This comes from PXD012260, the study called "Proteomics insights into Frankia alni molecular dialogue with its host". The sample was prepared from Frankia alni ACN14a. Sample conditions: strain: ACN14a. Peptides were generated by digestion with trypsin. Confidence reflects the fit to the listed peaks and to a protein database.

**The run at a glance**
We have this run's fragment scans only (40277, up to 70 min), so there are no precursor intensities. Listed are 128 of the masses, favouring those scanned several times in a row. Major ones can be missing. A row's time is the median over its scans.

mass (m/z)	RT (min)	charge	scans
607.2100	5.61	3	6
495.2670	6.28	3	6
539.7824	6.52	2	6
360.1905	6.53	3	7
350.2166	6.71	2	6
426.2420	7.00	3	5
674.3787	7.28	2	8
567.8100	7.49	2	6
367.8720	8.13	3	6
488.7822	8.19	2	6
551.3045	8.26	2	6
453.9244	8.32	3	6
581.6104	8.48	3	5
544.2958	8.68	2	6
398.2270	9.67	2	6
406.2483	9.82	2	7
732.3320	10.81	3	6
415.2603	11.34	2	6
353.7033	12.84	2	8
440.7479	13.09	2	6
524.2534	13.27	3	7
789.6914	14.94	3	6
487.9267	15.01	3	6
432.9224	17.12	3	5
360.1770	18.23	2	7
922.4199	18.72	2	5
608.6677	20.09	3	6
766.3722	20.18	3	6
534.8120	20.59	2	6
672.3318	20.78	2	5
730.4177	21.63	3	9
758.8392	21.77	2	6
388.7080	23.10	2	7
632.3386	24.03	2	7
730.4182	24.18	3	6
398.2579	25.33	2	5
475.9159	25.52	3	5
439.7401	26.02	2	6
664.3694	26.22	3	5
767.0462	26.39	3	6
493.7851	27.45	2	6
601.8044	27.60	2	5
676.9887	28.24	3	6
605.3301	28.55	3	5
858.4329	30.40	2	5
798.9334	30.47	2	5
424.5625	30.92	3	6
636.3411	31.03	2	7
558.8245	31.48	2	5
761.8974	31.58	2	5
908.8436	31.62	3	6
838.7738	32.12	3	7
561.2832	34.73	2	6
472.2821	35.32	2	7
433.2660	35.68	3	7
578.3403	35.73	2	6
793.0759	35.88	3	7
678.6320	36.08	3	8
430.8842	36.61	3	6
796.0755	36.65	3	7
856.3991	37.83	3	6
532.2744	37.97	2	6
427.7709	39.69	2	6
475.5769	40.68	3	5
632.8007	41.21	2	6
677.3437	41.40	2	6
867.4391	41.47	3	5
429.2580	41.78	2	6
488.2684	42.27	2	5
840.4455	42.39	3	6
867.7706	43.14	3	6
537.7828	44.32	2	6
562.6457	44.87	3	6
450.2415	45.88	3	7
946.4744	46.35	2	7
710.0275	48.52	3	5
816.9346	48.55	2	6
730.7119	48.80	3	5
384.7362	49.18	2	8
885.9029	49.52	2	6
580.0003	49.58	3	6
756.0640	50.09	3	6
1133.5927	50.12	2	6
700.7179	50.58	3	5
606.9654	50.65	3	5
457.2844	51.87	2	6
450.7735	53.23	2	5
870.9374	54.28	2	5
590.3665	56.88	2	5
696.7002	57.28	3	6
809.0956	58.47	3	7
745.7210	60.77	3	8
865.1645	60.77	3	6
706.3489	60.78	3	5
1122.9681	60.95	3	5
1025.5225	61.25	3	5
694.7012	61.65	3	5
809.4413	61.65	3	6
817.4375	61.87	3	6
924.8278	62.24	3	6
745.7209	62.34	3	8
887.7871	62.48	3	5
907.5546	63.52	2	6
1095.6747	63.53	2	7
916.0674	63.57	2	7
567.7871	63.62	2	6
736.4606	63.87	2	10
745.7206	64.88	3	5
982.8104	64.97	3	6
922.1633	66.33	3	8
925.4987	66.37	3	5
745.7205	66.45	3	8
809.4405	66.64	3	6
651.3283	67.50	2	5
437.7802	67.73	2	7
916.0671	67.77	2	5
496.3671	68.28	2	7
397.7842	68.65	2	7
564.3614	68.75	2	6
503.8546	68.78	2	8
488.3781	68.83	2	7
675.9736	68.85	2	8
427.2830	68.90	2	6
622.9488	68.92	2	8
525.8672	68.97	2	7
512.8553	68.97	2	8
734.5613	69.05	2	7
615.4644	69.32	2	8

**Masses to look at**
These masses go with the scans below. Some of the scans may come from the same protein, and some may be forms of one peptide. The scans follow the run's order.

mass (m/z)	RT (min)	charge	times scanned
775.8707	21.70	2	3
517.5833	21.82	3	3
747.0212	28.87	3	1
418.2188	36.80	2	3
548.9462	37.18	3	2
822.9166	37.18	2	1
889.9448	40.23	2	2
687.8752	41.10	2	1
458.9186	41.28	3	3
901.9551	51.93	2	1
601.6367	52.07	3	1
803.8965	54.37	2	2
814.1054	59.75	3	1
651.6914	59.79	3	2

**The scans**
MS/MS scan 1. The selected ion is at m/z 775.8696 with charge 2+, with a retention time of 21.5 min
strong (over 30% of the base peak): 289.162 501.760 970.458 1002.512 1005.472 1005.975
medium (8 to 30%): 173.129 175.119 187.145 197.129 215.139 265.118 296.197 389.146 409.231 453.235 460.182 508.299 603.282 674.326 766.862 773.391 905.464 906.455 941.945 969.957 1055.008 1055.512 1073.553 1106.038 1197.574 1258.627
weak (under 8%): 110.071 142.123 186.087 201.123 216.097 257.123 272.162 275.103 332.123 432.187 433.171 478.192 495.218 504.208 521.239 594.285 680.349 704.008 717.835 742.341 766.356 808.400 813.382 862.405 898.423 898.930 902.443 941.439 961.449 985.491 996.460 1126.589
Ranked matches:
  EYGGAAPPQGDVPHR (prob. 0.99)
Source protein: Raf kinase inhibitor homologous protein (FRAAL0033, Q0RUM3)
Peaks accounted for:
  175.12 y1+
  409.23 y3+
  508.30 y4+
  680.35 y6+
  808.40 y7+
  905.46 y8+
  453.24 y8++
  1002.51 y9+
  501.76 y9++
  1073.55 y10+
  1258.63 y13+
  478.19 b5+
  985.49 y9-NH3+
  1126.59 y11-H2O+
  275.10 b2-H2O+
  332.12 b3-H2O+
  389.15 b4-H2O+
  460.18 b5-H2O+
  265.12 a2+
  766.86 p-H2O++
  186.09 int(QG)
  197.13 int(VP)
  257.12 int(GGAA)
  495.22 int(PPQGD)
  594.29 int(PPQGDV)
  110.07 imm H

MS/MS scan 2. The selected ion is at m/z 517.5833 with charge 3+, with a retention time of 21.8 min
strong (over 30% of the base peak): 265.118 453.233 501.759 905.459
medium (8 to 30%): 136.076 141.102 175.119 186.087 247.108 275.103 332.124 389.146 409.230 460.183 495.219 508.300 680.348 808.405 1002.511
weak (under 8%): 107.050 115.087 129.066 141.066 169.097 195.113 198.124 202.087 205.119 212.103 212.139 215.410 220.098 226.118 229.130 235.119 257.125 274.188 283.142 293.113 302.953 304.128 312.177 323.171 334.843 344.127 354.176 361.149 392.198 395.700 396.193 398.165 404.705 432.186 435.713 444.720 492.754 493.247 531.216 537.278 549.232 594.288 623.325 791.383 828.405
Same neutral mass as scan 1, in a different charge state and at about the same time. Recurring here: scan 1's y3+, y4+, y6+, y7+, y8+, y8++, y9+ and y9++.
Ranked matches:
  EYGGAAPPQGDVPHR (prob. 0.99)
Source protein: Raf kinase inhibitor homologous protein (FRAAL0033, Q0RUM3)
Peaks accounted for:
  175.12 y1+
  312.18 y2+
  409.23 y3+
  205.12 y3++
  508.30 y4+
  623.33 y5+
  680.35 y6+
  808.41 y7+
  404.71 y7++
  905.46 y8+
  453.23 y8++
  1002.51 y9+
  501.76 y9++
  537.28 y10++
  293.11 b2+
  549.23 b6+
  791.38 y7-NH3+
  395.70 y7-H2O++
  396.19 y7-NH3++
  444.72 y8-NH3++
  492.75 y9-H2O++
  493.25 y9-NH3++
  275.10 b2-H2O+
  332.12 b3-H2O+
  389.15 b4-H2O+
  460.18 b5-H2O+
  531.22 b6-H2O+
  265.12 a2+
  129.07 int(GA)
  141.10 int(AP-CO)
  169.10 int(AP)
  186.09 int(QG)
  195.11 int(PP)
  198.12 int(PQ-CO)
  226.12 int(PQ)
  235.12 int(PH)
  257.13 int(GGAA)
  283.14 int(PQG)
  323.17 int(PPQ)
  398.17 int(PQGD)
  495.22 int(PPQGD)
  594.29 int(PPQGDV)
  136.08 imm Y

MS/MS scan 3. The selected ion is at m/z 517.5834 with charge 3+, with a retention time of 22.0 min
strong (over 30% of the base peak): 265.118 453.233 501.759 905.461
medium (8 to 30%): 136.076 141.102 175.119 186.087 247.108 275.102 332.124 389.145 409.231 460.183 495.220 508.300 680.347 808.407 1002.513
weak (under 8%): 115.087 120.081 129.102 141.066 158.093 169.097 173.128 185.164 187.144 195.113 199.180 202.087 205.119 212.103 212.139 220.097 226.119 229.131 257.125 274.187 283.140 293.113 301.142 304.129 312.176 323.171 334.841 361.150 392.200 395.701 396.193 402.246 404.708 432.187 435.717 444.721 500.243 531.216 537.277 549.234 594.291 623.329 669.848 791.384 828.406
Same precursor as scan 2 and at about the same time. Recurring here: that scan's y6+, y7+, y7++, y8+, y8++, y9+, y9++ and y10++.
Ranked matches:
  EYGGAAPPQGDVPHR (prob. 0.99)
Source protein: Raf kinase inhibitor homologous protein (FRAAL0033, Q0RUM3)
Peaks accounted for:
  175.12 y1+
  312.18 y2+
  409.23 y3+
  205.12 y3++
  508.30 y4+
  623.33 y5+
  680.35 y6+
  808.41 y7+
  404.71 y7++
  905.46 y8+
  453.23 y8++
  1002.51 y9+
  501.76 y9++
  537.28 y10++
  293.11 b2+
  549.23 b6+
  158.09 y1-NH3+
  791.38 y7-NH3+
  395.70 y7-H2O++
  396.19 y7-NH3++
  444.72 y8-NH3++
  275.10 b2-H2O+
  332.12 b3-H2O+
  389.15 b4-H2O+
  460.18 b5-H2O+
  531.22 b6-H2O+
  265.12 a2+
  141.10 int(AP-CO)
  169.10 int(AP)
  186.09 int(QG)
  195.11 int(PP)
  226.12 int(PQ)
  257.13 int(GGAA)
  283.14 int(PQG)
  323.17 int(PPQ)
  495.22 int(PPQGD)
  594.29 int(PPQGDV)
  136.08 imm Y

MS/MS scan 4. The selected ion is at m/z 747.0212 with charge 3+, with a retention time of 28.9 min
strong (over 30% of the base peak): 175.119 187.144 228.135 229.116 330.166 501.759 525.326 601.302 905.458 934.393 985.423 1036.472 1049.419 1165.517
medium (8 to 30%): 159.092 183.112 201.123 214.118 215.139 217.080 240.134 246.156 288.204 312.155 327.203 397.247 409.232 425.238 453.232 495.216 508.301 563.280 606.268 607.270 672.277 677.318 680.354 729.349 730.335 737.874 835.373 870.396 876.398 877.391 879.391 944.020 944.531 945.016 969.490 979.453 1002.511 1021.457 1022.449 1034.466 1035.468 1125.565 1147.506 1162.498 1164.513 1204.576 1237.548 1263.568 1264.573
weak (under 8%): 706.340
Against scan 3, the neutral mass is about 688.31 Da heavier. Shared peaks include scan 3's y1+, y3+, y4+, y6+, y8+, y8++, y9+ and y9++. Moved by the same mass: scan 3's b6+ to 1237.55 (b12+ here).
Ranked matches:
  TDWGTKEYGGAAPPQGDVPHR (prob. 0.90)
Source protein: Raf kinase inhibitor homologous protein (FRAAL0033, Q0RUM3)
Peaks accounted for:
  175.12 y1+
  409.23 y3+
  508.30 y4+
  680.35 y6+
  905.46 y8+
  453.23 y8++
  1002.51 y9+
  501.76 y9++
  601.30 y12++
  217.08 b2+
  1237.55 b12+
  240.13 int(AAP)
  312.16 int(DVP)
  495.22 int(PPQGD)
  159.09 imm W

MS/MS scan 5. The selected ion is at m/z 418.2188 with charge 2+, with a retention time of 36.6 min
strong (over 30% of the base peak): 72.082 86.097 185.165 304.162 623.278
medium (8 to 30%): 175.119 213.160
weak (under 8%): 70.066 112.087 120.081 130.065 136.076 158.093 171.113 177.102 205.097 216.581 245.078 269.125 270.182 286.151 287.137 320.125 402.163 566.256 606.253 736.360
Ranked matches:
  VLGFDER (prob. 0.99)
Source protein: TfxG-like immunity protein against TfxA-like peptides (FRAAL3947, Q0RIS6)
Peaks accounted for:
  175.12 y1+
  304.16 y2+
  566.26 y4+
  623.28 y5+
  736.36 y6+
  213.16 b2+
  270.18 b3+
  158.09 y1-NH3+
  286.15 y2-H2O+
  287.14 y2-NH3+
  402.16 y3-NH3+
  606.25 y5-NH3+
  185.17 a2+
  171.11 int(LG)
  177.10 int(GF-CO)
  205.10 int(GF)
  245.08 int(DE)
  320.13 int(GFD)
  72.08 imm V
  86.10 imm L/I
  112.09 imm R-NH3
  120.08 imm F

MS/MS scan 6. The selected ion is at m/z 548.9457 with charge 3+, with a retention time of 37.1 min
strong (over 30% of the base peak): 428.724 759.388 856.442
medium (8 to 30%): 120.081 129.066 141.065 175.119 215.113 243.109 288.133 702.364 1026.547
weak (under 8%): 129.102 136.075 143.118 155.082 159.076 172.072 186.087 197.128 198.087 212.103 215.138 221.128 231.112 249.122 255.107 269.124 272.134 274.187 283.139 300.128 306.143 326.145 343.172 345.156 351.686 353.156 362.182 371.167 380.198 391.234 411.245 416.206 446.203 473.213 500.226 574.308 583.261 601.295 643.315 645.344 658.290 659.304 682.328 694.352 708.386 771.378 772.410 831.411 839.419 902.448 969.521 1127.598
Ranked matches:
  GAGGGAFTGLPGGAYHVR (prob. 0.99)
Source protein: Raf kinase inhibitor homologous protein (FRAAL0033, Q0RUM3)
Peaks accounted for:
  175.12 y1+
  274.19 y2+
  411.25 y3+
  574.31 y4+
  645.34 y5+
  702.36 y6+
  351.69 y6++
  759.39 y7+
  380.20 y7++
  856.44 y8+
  428.72 y8++
  969.52 y9+
  1026.55 y10+
  1127.60 y11+
  129.07 b2+
  186.09 b3+
  243.11 b4+
  300.13 b5+
  371.17 b6+
  343.17 y6-NH3++
  839.42 y8-NH3+
  353.16 b6-H2O+
  500.23 b7-H2O+
  658.29 b9-H2O+
  771.38 b10-H2O+
  215.11 a4+
  272.13 a5+
  141.07 int(TG-H2O)
  155.08 int(PG)
  159.08 int(TG)
  172.07 int(GGG)
  212.10 int(PGG)
  221.13 int(FT-CO)
  231.11 int(FT-H2O)
  249.12 int(FT)
  283.14 int(PGGA)
  288.13 int(FTG-H2O)
  306.14 int(FTG)
  446.20 int(PGGAY)
  583.26 int(PGGAYH)
  120.08 imm F
  136.08 imm Y

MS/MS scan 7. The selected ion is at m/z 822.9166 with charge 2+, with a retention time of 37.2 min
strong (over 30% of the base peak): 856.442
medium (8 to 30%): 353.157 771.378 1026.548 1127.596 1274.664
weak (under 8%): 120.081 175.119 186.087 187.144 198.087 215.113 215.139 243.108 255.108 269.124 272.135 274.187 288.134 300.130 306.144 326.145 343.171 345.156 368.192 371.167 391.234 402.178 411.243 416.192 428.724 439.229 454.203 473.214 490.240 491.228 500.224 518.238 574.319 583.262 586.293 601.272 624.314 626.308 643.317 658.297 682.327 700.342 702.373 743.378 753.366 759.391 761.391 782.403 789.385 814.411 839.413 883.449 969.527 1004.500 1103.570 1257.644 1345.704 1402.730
Same neutral mass as scan 6, in a different charge state and at about the same time. Recurring here: that scan's y2+, y3+, y6+, y7+, y8+, y9+, y10+ and y11+.
Ranked matches:
  GAGGGAFTGLPGGAYHVR (prob. 0.99)
Source protein: Raf kinase inhibitor homologous protein (FRAAL0033, Q0RUM3)
Peaks accounted for:
  175.12 y1+
  274.19 y2+
  411.24 y3+
  702.37 y6+
  759.39 y7+
  856.44 y8+
  969.53 y9+
  1026.55 y10+
  1127.60 y11+
  1274.66 y12+
  1345.70 y13+
  1402.73 y14+
  186.09 b3+
  243.11 b4+
  300.13 b5+
  371.17 b6+
  518.24 b7+
  789.39 b10+
  839.41 y8-NH3+
  1257.64 y12-NH3+
  353.16 b6-H2O+
  500.22 b7-H2O+
  601.27 b8-H2O+
  658.30 b9-H2O+
  771.38 b10-H2O+
  215.11 a4+
  272.14 a5+
  343.17 a6+
  490.24 a7+
  761.39 a10+
  288.13 int(FTG-H2O)
  306.14 int(FTG)
  583.26 int(PGGAYH)
  120.08 imm F

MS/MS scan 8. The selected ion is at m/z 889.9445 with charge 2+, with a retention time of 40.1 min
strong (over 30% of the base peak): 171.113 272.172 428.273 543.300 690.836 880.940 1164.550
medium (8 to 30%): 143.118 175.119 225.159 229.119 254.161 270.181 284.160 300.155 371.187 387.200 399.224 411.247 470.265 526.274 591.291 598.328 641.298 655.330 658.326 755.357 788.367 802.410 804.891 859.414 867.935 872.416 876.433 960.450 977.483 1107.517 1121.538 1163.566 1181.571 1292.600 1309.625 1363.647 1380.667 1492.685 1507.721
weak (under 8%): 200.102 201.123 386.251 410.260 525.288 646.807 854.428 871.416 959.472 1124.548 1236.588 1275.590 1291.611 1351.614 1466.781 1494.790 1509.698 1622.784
Ranked matches:
  AVVEAQGFTAFDDRPR (prob. 0.99)
Source protein: TfxG-like immunity protein against TfxA-like peptides (FRAAL3947, Q0RIS6)
Peaks accounted for:
  175.12 y1+
  272.17 y2+
  428.27 y3+
  543.30 y4+
  658.33 y5+
  876.43 y7+
  977.48 y8+
  1124.55 y9+
  1181.57 y10+
  591.29 y10++
  1309.63 y11+
  1380.67 y12+
  690.84 y12++
  1509.70 y13+
  755.36 y13++
  804.89 y14++
  854.43 y15++
  171.11 b2+
  270.18 b3+
  399.22 b4+
  470.27 b5+
  802.41 b8+
  1236.59 b12+
  1351.61 b13+
  1507.72 b14+
  254.16 y2-H2O+
  410.26 y3-H2O+
  411.25 y3-NH3+
  525.29 y4-H2O+
  526.27 y4-NH3+
  641.30 y5-NH3+
  788.37 y6-NH3+
  959.47 y8-H2O+
  960.45 y8-NH3+
  1107.52 y9-NH3+
  1163.57 y10-H2O+
  1164.55 y10-NH3+
  1291.61 y11-H2O+
  1292.60 y11-NH3+
  646.81 y11-NH3++
  1363.65 y12-NH3+
  1492.69 y13-NH3+
  143.12 a2+
  880.94 p-H2O++
  200.10 int(AQ)
  201.12 int(VE-CO)
  229.12 int(VE)
  300.16 int(VEA)

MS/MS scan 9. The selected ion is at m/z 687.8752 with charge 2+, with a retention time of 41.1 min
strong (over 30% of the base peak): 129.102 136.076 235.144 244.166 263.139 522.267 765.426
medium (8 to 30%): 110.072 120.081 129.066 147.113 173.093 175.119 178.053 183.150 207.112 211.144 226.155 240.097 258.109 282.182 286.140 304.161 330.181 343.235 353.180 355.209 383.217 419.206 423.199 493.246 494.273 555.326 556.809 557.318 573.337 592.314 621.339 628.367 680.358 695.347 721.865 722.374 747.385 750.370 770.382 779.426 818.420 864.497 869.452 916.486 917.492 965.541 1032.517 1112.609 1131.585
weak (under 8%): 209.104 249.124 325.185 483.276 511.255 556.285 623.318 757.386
Ranked matches:
  YVFTVHAVDVPK (prob. 0.99)
Source protein: Raf kinase inhibitor homologous protein (FRAAL0033, Q0RUM3)
Peaks accounted for:
  147.11 y1+
  244.17 y2+
  343.24 y3+
  628.37 y6+
  765.43 y7+
  383.22 y7++
  864.50 y8+
  965.54 y9+
  483.28 y9++
  1112.61 y10+
  556.81 y10++
  263.14 b2+
  511.26 b4+
  747.39 b6+
  818.42 b7+
  917.49 b8+
  1032.52 b9+
  1131.59 b10+
  129.10 y1-H2O+
  226.16 y2-H2O+
  493.25 b4-H2O+
  592.31 b5-H2O+
  235.14 a2+
  209.10 int(HA)
  249.12 int(FT)
  286.14 int(AVD)
  423.20 int(HAVD)
  110.07 imm H
  120.08 imm F
  136.08 imm Y

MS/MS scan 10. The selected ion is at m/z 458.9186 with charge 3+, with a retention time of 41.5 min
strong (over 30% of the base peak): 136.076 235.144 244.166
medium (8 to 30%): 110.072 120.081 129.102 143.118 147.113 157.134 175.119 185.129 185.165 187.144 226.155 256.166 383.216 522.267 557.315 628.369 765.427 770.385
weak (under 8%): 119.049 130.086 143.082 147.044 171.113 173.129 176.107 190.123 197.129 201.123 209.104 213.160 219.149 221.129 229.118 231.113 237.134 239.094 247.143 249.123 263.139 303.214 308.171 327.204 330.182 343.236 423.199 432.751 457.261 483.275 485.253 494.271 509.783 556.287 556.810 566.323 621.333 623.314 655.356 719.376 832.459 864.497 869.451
Same neutral mass as scan 9, at another charge and at about the same time. The peaks in common include that scan's y2+, y3+, y6+, y7+, y7++, y8+, y9++ and y10++.
Ranked matches:
  YVFTVHAVDVPK (prob. 0.99)
Source protein: Raf kinase inhibitor homologous protein (FRAAL0033, Q0RUM3)
Peaks accounted for:
  147.11 y1+
  244.17 y2+
  343.24 y3+
  628.37 y6+
  765.43 y7+
  383.22 y7++
  864.50 y8+
  432.75 y8++
  483.28 y9++
  556.81 y10++
  263.14 b2+
  129.10 y1-H2O+
  130.09 y1-NH3+
  226.16 y2-H2O+
  235.14 a2+
  143.12 int(AV-CO)
  171.11 int(AV)
  173.13 int(TV-CO)
  197.13 int(VP)
  201.12 int(TV)
  209.10 int(HA)
  219.15 int(VF-CO)
  221.13 int(FT-CO)
  231.11 int(FT-H2O)
  237.13 int(VH)
  247.14 int(VF)
  249.12 int(FT)
  308.17 int(VHA)
  423.20 int(HAVD)
  485.25 int(FTVH)
  110.07 imm H
  120.08 imm F
  136.08 imm Y
  557.32 y10++ iso1

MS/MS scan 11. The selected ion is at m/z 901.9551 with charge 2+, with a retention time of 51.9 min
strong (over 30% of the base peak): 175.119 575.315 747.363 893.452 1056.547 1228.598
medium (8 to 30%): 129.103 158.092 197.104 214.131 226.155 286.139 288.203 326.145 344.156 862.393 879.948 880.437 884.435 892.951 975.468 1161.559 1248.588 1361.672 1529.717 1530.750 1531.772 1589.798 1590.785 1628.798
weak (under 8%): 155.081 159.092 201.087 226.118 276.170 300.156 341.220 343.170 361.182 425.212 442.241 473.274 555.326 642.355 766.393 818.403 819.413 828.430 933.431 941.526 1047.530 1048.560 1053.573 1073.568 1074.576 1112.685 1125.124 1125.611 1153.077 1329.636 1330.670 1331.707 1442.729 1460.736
Ranked matches:
  GREVLSWLDGDTIGER (prob. 0.99)
Source protein: TfxG-like immunity protein against TfxA-like peptides (FRAAL3947, Q0RIS6)
Peaks accounted for:
  175.12 y1+
  361.18 y3+
  575.32 y5+
  747.36 y7+
  862.39 y8+
  975.47 y9+
  1161.56 y10+
  1248.59 y11+
  1361.67 y12+
  1460.74 y13+
  1589.80 y14+
  214.13 b2+
  343.17 b3+
  442.24 b4+
  555.33 b5+
  642.36 b6+
  828.43 b7+
  941.53 b8+
  1056.55 b9+
  1228.60 b11+
  1329.64 b12+
  1442.73 b13+
  1628.80 b15+
  158.09 y1-NH3+
  344.16 y3-NH3+
  197.10 b2-NH3+
  326.15 b3-NH3+
  425.21 b4-NH3+
  892.95 p-H2O++
  893.45 p-NH3++
  286.14 int(LDG)
  300.16 int(IGE)
  159.09 imm W

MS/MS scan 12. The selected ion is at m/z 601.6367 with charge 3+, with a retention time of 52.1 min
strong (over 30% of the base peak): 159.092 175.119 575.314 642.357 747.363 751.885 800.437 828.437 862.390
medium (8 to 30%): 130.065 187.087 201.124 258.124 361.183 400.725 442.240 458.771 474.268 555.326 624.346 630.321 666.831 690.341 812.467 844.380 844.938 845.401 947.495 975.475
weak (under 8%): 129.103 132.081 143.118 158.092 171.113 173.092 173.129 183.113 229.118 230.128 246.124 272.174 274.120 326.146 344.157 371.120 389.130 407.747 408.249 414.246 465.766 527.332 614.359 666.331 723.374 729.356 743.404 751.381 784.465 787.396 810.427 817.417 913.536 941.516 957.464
Same neutral mass as scan 11, at another charge and at about the same time. Shared peaks include that scan's b7+, b8+, y1+, y3+, y5+, y7+, y8+ and y9+.
Ranked matches:
  GREVLSWLDGDTIGER (prob. 0.99)
Source protein: TfxG-like immunity protein against TfxA-like peptides (FRAAL3947, Q0RIS6)
Peaks accounted for:
  175.12 y1+
  361.18 y3+
  474.27 y4+
  575.31 y5+
  690.34 y6+
  747.36 y7+
  862.39 y8+
  975.48 y9+
  442.24 b4+
  555.33 b5+
  642.36 b6+
  828.44 b7+
  941.52 b8+
  158.09 y1-NH3+
  344.16 y3-NH3+
  729.36 y7-H2O+
  844.38 y8-H2O+
  957.46 y9-H2O+
  326.15 b3-NH3+
  624.35 b6-H2O+
  810.43 b7-H2O+
  414.25 a4+
  527.33 a5+
  614.36 a6+
  800.44 a7+
  143.12 int(IG-CO)
  171.11 int(IG)
  173.13 int(LS-CO)
  183.11 int(LS-H2O)
  201.12 int(LS)
  229.12 int(EV)
  246.12 int(SW-CO)
  274.12 int(SW)
  389.13 int(DGDT)
  159.09 imm W

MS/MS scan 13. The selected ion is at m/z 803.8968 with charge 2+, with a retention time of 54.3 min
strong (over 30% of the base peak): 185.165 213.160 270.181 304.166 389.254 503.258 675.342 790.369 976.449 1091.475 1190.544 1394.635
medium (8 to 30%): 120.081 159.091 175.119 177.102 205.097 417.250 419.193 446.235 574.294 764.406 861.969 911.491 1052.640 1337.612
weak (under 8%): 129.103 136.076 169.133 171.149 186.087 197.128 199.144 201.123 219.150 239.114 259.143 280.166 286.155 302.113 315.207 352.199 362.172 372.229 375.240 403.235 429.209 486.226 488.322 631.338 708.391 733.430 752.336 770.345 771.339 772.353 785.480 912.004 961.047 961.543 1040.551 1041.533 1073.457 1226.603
Ranked matches:
  LVGFVDWDTAGPSSR (prob. 0.99)
Source protein: TfxG-like immunity protein against TfxA-like peptides (FRAAL3947, Q0RIS6)
Peaks accounted for:
  175.12 y1+
  446.24 y4+
  503.26 y5+
  574.29 y6+
  675.34 y7+
  790.37 y8+
  976.45 y9+
  1091.48 y10+
  1190.54 y11+
  1337.61 y12+
  1394.64 y13+
  213.16 b2+
  270.18 b3+
  417.25 b4+
  429.21 y4-NH3+
  486.23 y5-NH3+
  772.35 y8-H2O+
  1073.46 y10-H2O+
  185.17 a2+
  389.25 a4+
  177.10 int(GF-CO)
  205.10 int(GF)
  302.11 int(DW)
  304.17 int(VGF)
  362.17 int(FVD)
  403.24 int(VGFV)
  419.19 int(GFVD)
  120.08 imm F
  159.09 imm W

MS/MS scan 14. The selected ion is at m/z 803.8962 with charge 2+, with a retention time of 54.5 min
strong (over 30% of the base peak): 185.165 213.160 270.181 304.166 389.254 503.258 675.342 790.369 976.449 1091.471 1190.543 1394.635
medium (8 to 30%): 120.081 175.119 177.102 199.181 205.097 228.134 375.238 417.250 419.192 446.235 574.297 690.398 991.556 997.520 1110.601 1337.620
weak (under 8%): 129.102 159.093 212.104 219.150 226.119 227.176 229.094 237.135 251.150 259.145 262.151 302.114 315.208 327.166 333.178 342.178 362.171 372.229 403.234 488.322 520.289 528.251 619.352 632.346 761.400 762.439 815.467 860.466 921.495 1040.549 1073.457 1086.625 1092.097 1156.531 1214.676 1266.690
The same precursor as scan 13 and at about the same time. Recurring here: scan 13's y6+, y7+, y8+, y9+, y10+, y11+, y12+ and y13+.
Ranked matches:
  LVGFVDWDTAGPSSR (prob. 0.99)
Source protein: TfxG-like immunity protein against TfxA-like peptides (FRAAL3947, Q0RIS6)
Peaks accounted for:
  175.12 y1+
  262.15 y2+
  446.24 y4+
  503.26 y5+
  574.30 y6+
  675.34 y7+
  790.37 y8+
  976.45 y9+
  1091.47 y10+
  1190.54 y11+
  1337.62 y12+
  1394.64 y13+
  213.16 b2+
  270.18 b3+
  417.25 b4+
  1073.46 y10-H2O+
  185.17 a2+
  389.25 a4+
  177.10 int(GF-CO)
  205.10 int(GF)
  226.12 int(AGP)
  302.11 int(DW)
  304.17 int(VGF)
  327.17 int(TAGP)
  362.17 int(FVD)
  403.23 int(VGFV)
  419.19 int(GFVD)
  120.08 imm F
  159.09 imm W

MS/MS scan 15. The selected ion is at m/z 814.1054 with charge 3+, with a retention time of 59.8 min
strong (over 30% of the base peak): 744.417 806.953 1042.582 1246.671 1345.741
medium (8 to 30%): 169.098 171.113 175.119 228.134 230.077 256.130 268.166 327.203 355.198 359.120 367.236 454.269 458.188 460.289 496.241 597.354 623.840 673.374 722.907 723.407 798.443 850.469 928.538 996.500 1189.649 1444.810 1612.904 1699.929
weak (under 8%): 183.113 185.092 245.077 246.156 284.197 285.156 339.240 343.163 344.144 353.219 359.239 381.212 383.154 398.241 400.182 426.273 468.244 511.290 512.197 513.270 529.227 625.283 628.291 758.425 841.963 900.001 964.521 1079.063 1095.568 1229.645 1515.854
Ranked matches:
  LGINDEVSPAVVGFNLAFHTLAR (prob. 0.99)
Source protein: Raf kinase inhibitor homologous protein (FRAAL0033, Q0RUM3)
Peaks accounted for:
  175.12 y1+
  246.16 y2+
  359.24 y3+
  460.29 y4+
  744.42 y6+
  928.54 y8+
  1042.58 y9+
  1189.65 y10+
  1246.67 y11+
  623.84 y11++
  1345.74 y12+
  673.37 y12++
  1444.81 y13+
  722.91 y13++
  1515.85 y14+
  758.43 y14++
  1612.90 y15+
  806.95 y15++
  1699.93 y16+
  850.47 y16++
  900.00 y17++
  964.52 y18++
  1079.06 y20++
  171.11 b2+
  284.20 b3+
  398.24 b4+
  513.27 b5+
  996.50 b10+
  1095.57 b11+
  1229.65 y11-NH3+
  798.44 y15-NH3++
  841.96 y16-NH3++
  381.21 b4-NH3+
  496.24 b5-NH3+
  625.28 b6-NH3+
  169.10 int(PA)
  185.09 int(SP)
  228.13 int(IN)
  230.08 int(ND)
  245.08 int(DE)
  256.13 int(SPA)
  268.17 int(PAV)
  285.16 int(GIN)
  327.20 int(AVVG)
  343.16 int(IND)
  344.14 int(DEV)
  355.20 int(VSPA)
  359.12 int(NDE)
  367.24 int(PAVV)
  400.18 int(GIND)
  458.19 int(NDEV)
  723.41 y13++ iso1

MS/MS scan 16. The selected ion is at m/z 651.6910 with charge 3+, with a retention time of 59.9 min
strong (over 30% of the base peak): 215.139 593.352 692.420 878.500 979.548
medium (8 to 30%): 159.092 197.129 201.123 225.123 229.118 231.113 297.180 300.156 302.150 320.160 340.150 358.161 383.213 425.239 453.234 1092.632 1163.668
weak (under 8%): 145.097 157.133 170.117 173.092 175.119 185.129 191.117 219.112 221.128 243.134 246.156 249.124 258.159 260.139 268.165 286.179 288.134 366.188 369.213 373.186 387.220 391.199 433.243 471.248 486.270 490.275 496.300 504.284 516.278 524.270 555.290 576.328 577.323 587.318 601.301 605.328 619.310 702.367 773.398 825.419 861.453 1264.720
Ranked matches:
  ELDLAFTALTWVPLHAR (prob. 0.99)
Source protein: TfxG-like immunity protein against TfxA-like peptides (FRAAL3947, Q0RIS6)
Peaks accounted for:
  175.12 y1+
  246.16 y2+
  383.21 y3+
  496.30 y4+
  593.35 y5+
  297.18 y5++
  692.42 y6+
  878.50 y7+
  979.55 y8+
  490.28 y8++
  1092.63 y9+
  1163.67 y10+
  1264.72 y11+
  243.13 b2+
  358.16 b3+
  471.25 b4+
  366.19 y3-NH3+
  576.33 y5-NH3+
  225.12 b2-H2O+
  340.15 b3-H2O+
  453.23 b4-H2O+
  524.27 b5-H2O+
  215.14 a2+
  145.10 int(TA-CO)
  157.13 int(LA-CO)
  173.09 int(TA)
  185.13 int(LA)
  191.12 int(AF-CO)
  197.13 int(VP)
  201.12 int(LD-CO)
  219.11 int(AF)
  221.13 int(FT-CO)
  229.12 int(LD)
  231.11 int(FT-H2O)
  249.12 int(FT)
  260.14 int(TW-CO)
  288.13 int(TW)
  300.16 int(DLA)
  302.15 int(AFT-H2O)
  320.16 int(AFT)
  391.20 int(AFTA)
  433.24 int(LAFT)
  159.09 imm W

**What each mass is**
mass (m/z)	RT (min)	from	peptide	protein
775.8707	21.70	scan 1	EYGGAAPPQGDVPHR	Raf kinase inhibitor homologous protein (Q0RUM3)
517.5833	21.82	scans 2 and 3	EYGGAAPPQGDVPHR	Raf kinase inhibitor homologous protein (Q0RUM3)
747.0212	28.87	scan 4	TDWGTKEYGGAAPPQGDVPHR	Raf kinase inhibitor homologous protein (Q0RUM3)
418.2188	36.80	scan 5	VLGFDER	TfxG-like immunity protein against TfxA-like peptides (Q0RIS6)
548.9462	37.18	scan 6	GAGGGAFTGLPGGAYHVR	Raf kinase inhibitor homologous protein (Q0RUM3)
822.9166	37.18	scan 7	GAGGGAFTGLPGGAYHVR	Raf kinase inhibitor homologous protein (Q0RUM3)
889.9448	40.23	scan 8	AVVEAQGFTAFDDRPR	TfxG-like immunity protein against TfxA-like peptides (Q0RIS6)
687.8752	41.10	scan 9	YVFTVHAVDVPK	Raf kinase inhibitor homologous protein (Q0RUM3)
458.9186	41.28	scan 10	YVFTVHAVDVPK	Raf kinase inhibitor homologous protein (Q0RUM3)
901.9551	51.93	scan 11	GREVLSWLDGDTIGER	TfxG-like immunity protein against TfxA-like peptides (Q0RIS6)
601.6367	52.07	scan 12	GREVLSWLDGDTIGER	TfxG-like immunity protein against TfxA-like peptides (Q0RIS6)
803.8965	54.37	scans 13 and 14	LVGFVDWDTAGPSSR	TfxG-like immunity protein against TfxA-like peptides (Q0RIS6)
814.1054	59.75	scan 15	LGINDEVSPAVVGFNLAFHTLAR	Raf kinase inhibitor homologous protein (Q0RUM3)
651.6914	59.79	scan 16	ELDLAFTALTWVPLHAR	TfxG-like immunity protein against TfxA-like peptides (Q0RIS6)

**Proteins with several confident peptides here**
- Scans 1, 2, 3, 4, 6, 7, 9, 10 and 15: 5 peptides of Raf kinase inhibitor homologous protein (FRAAL0033, Q0RUM3). These scans cover residues 75-148 of its 157 residues.
- Scans 5, 8, 11, 12, 13, 14 and 16: 5 peptides of TfxG-like immunity protein against TfxA-like peptides (FRAAL3947, Q0RIS6). These scans cover residues 30-52 and 121-168 of its 232 residues.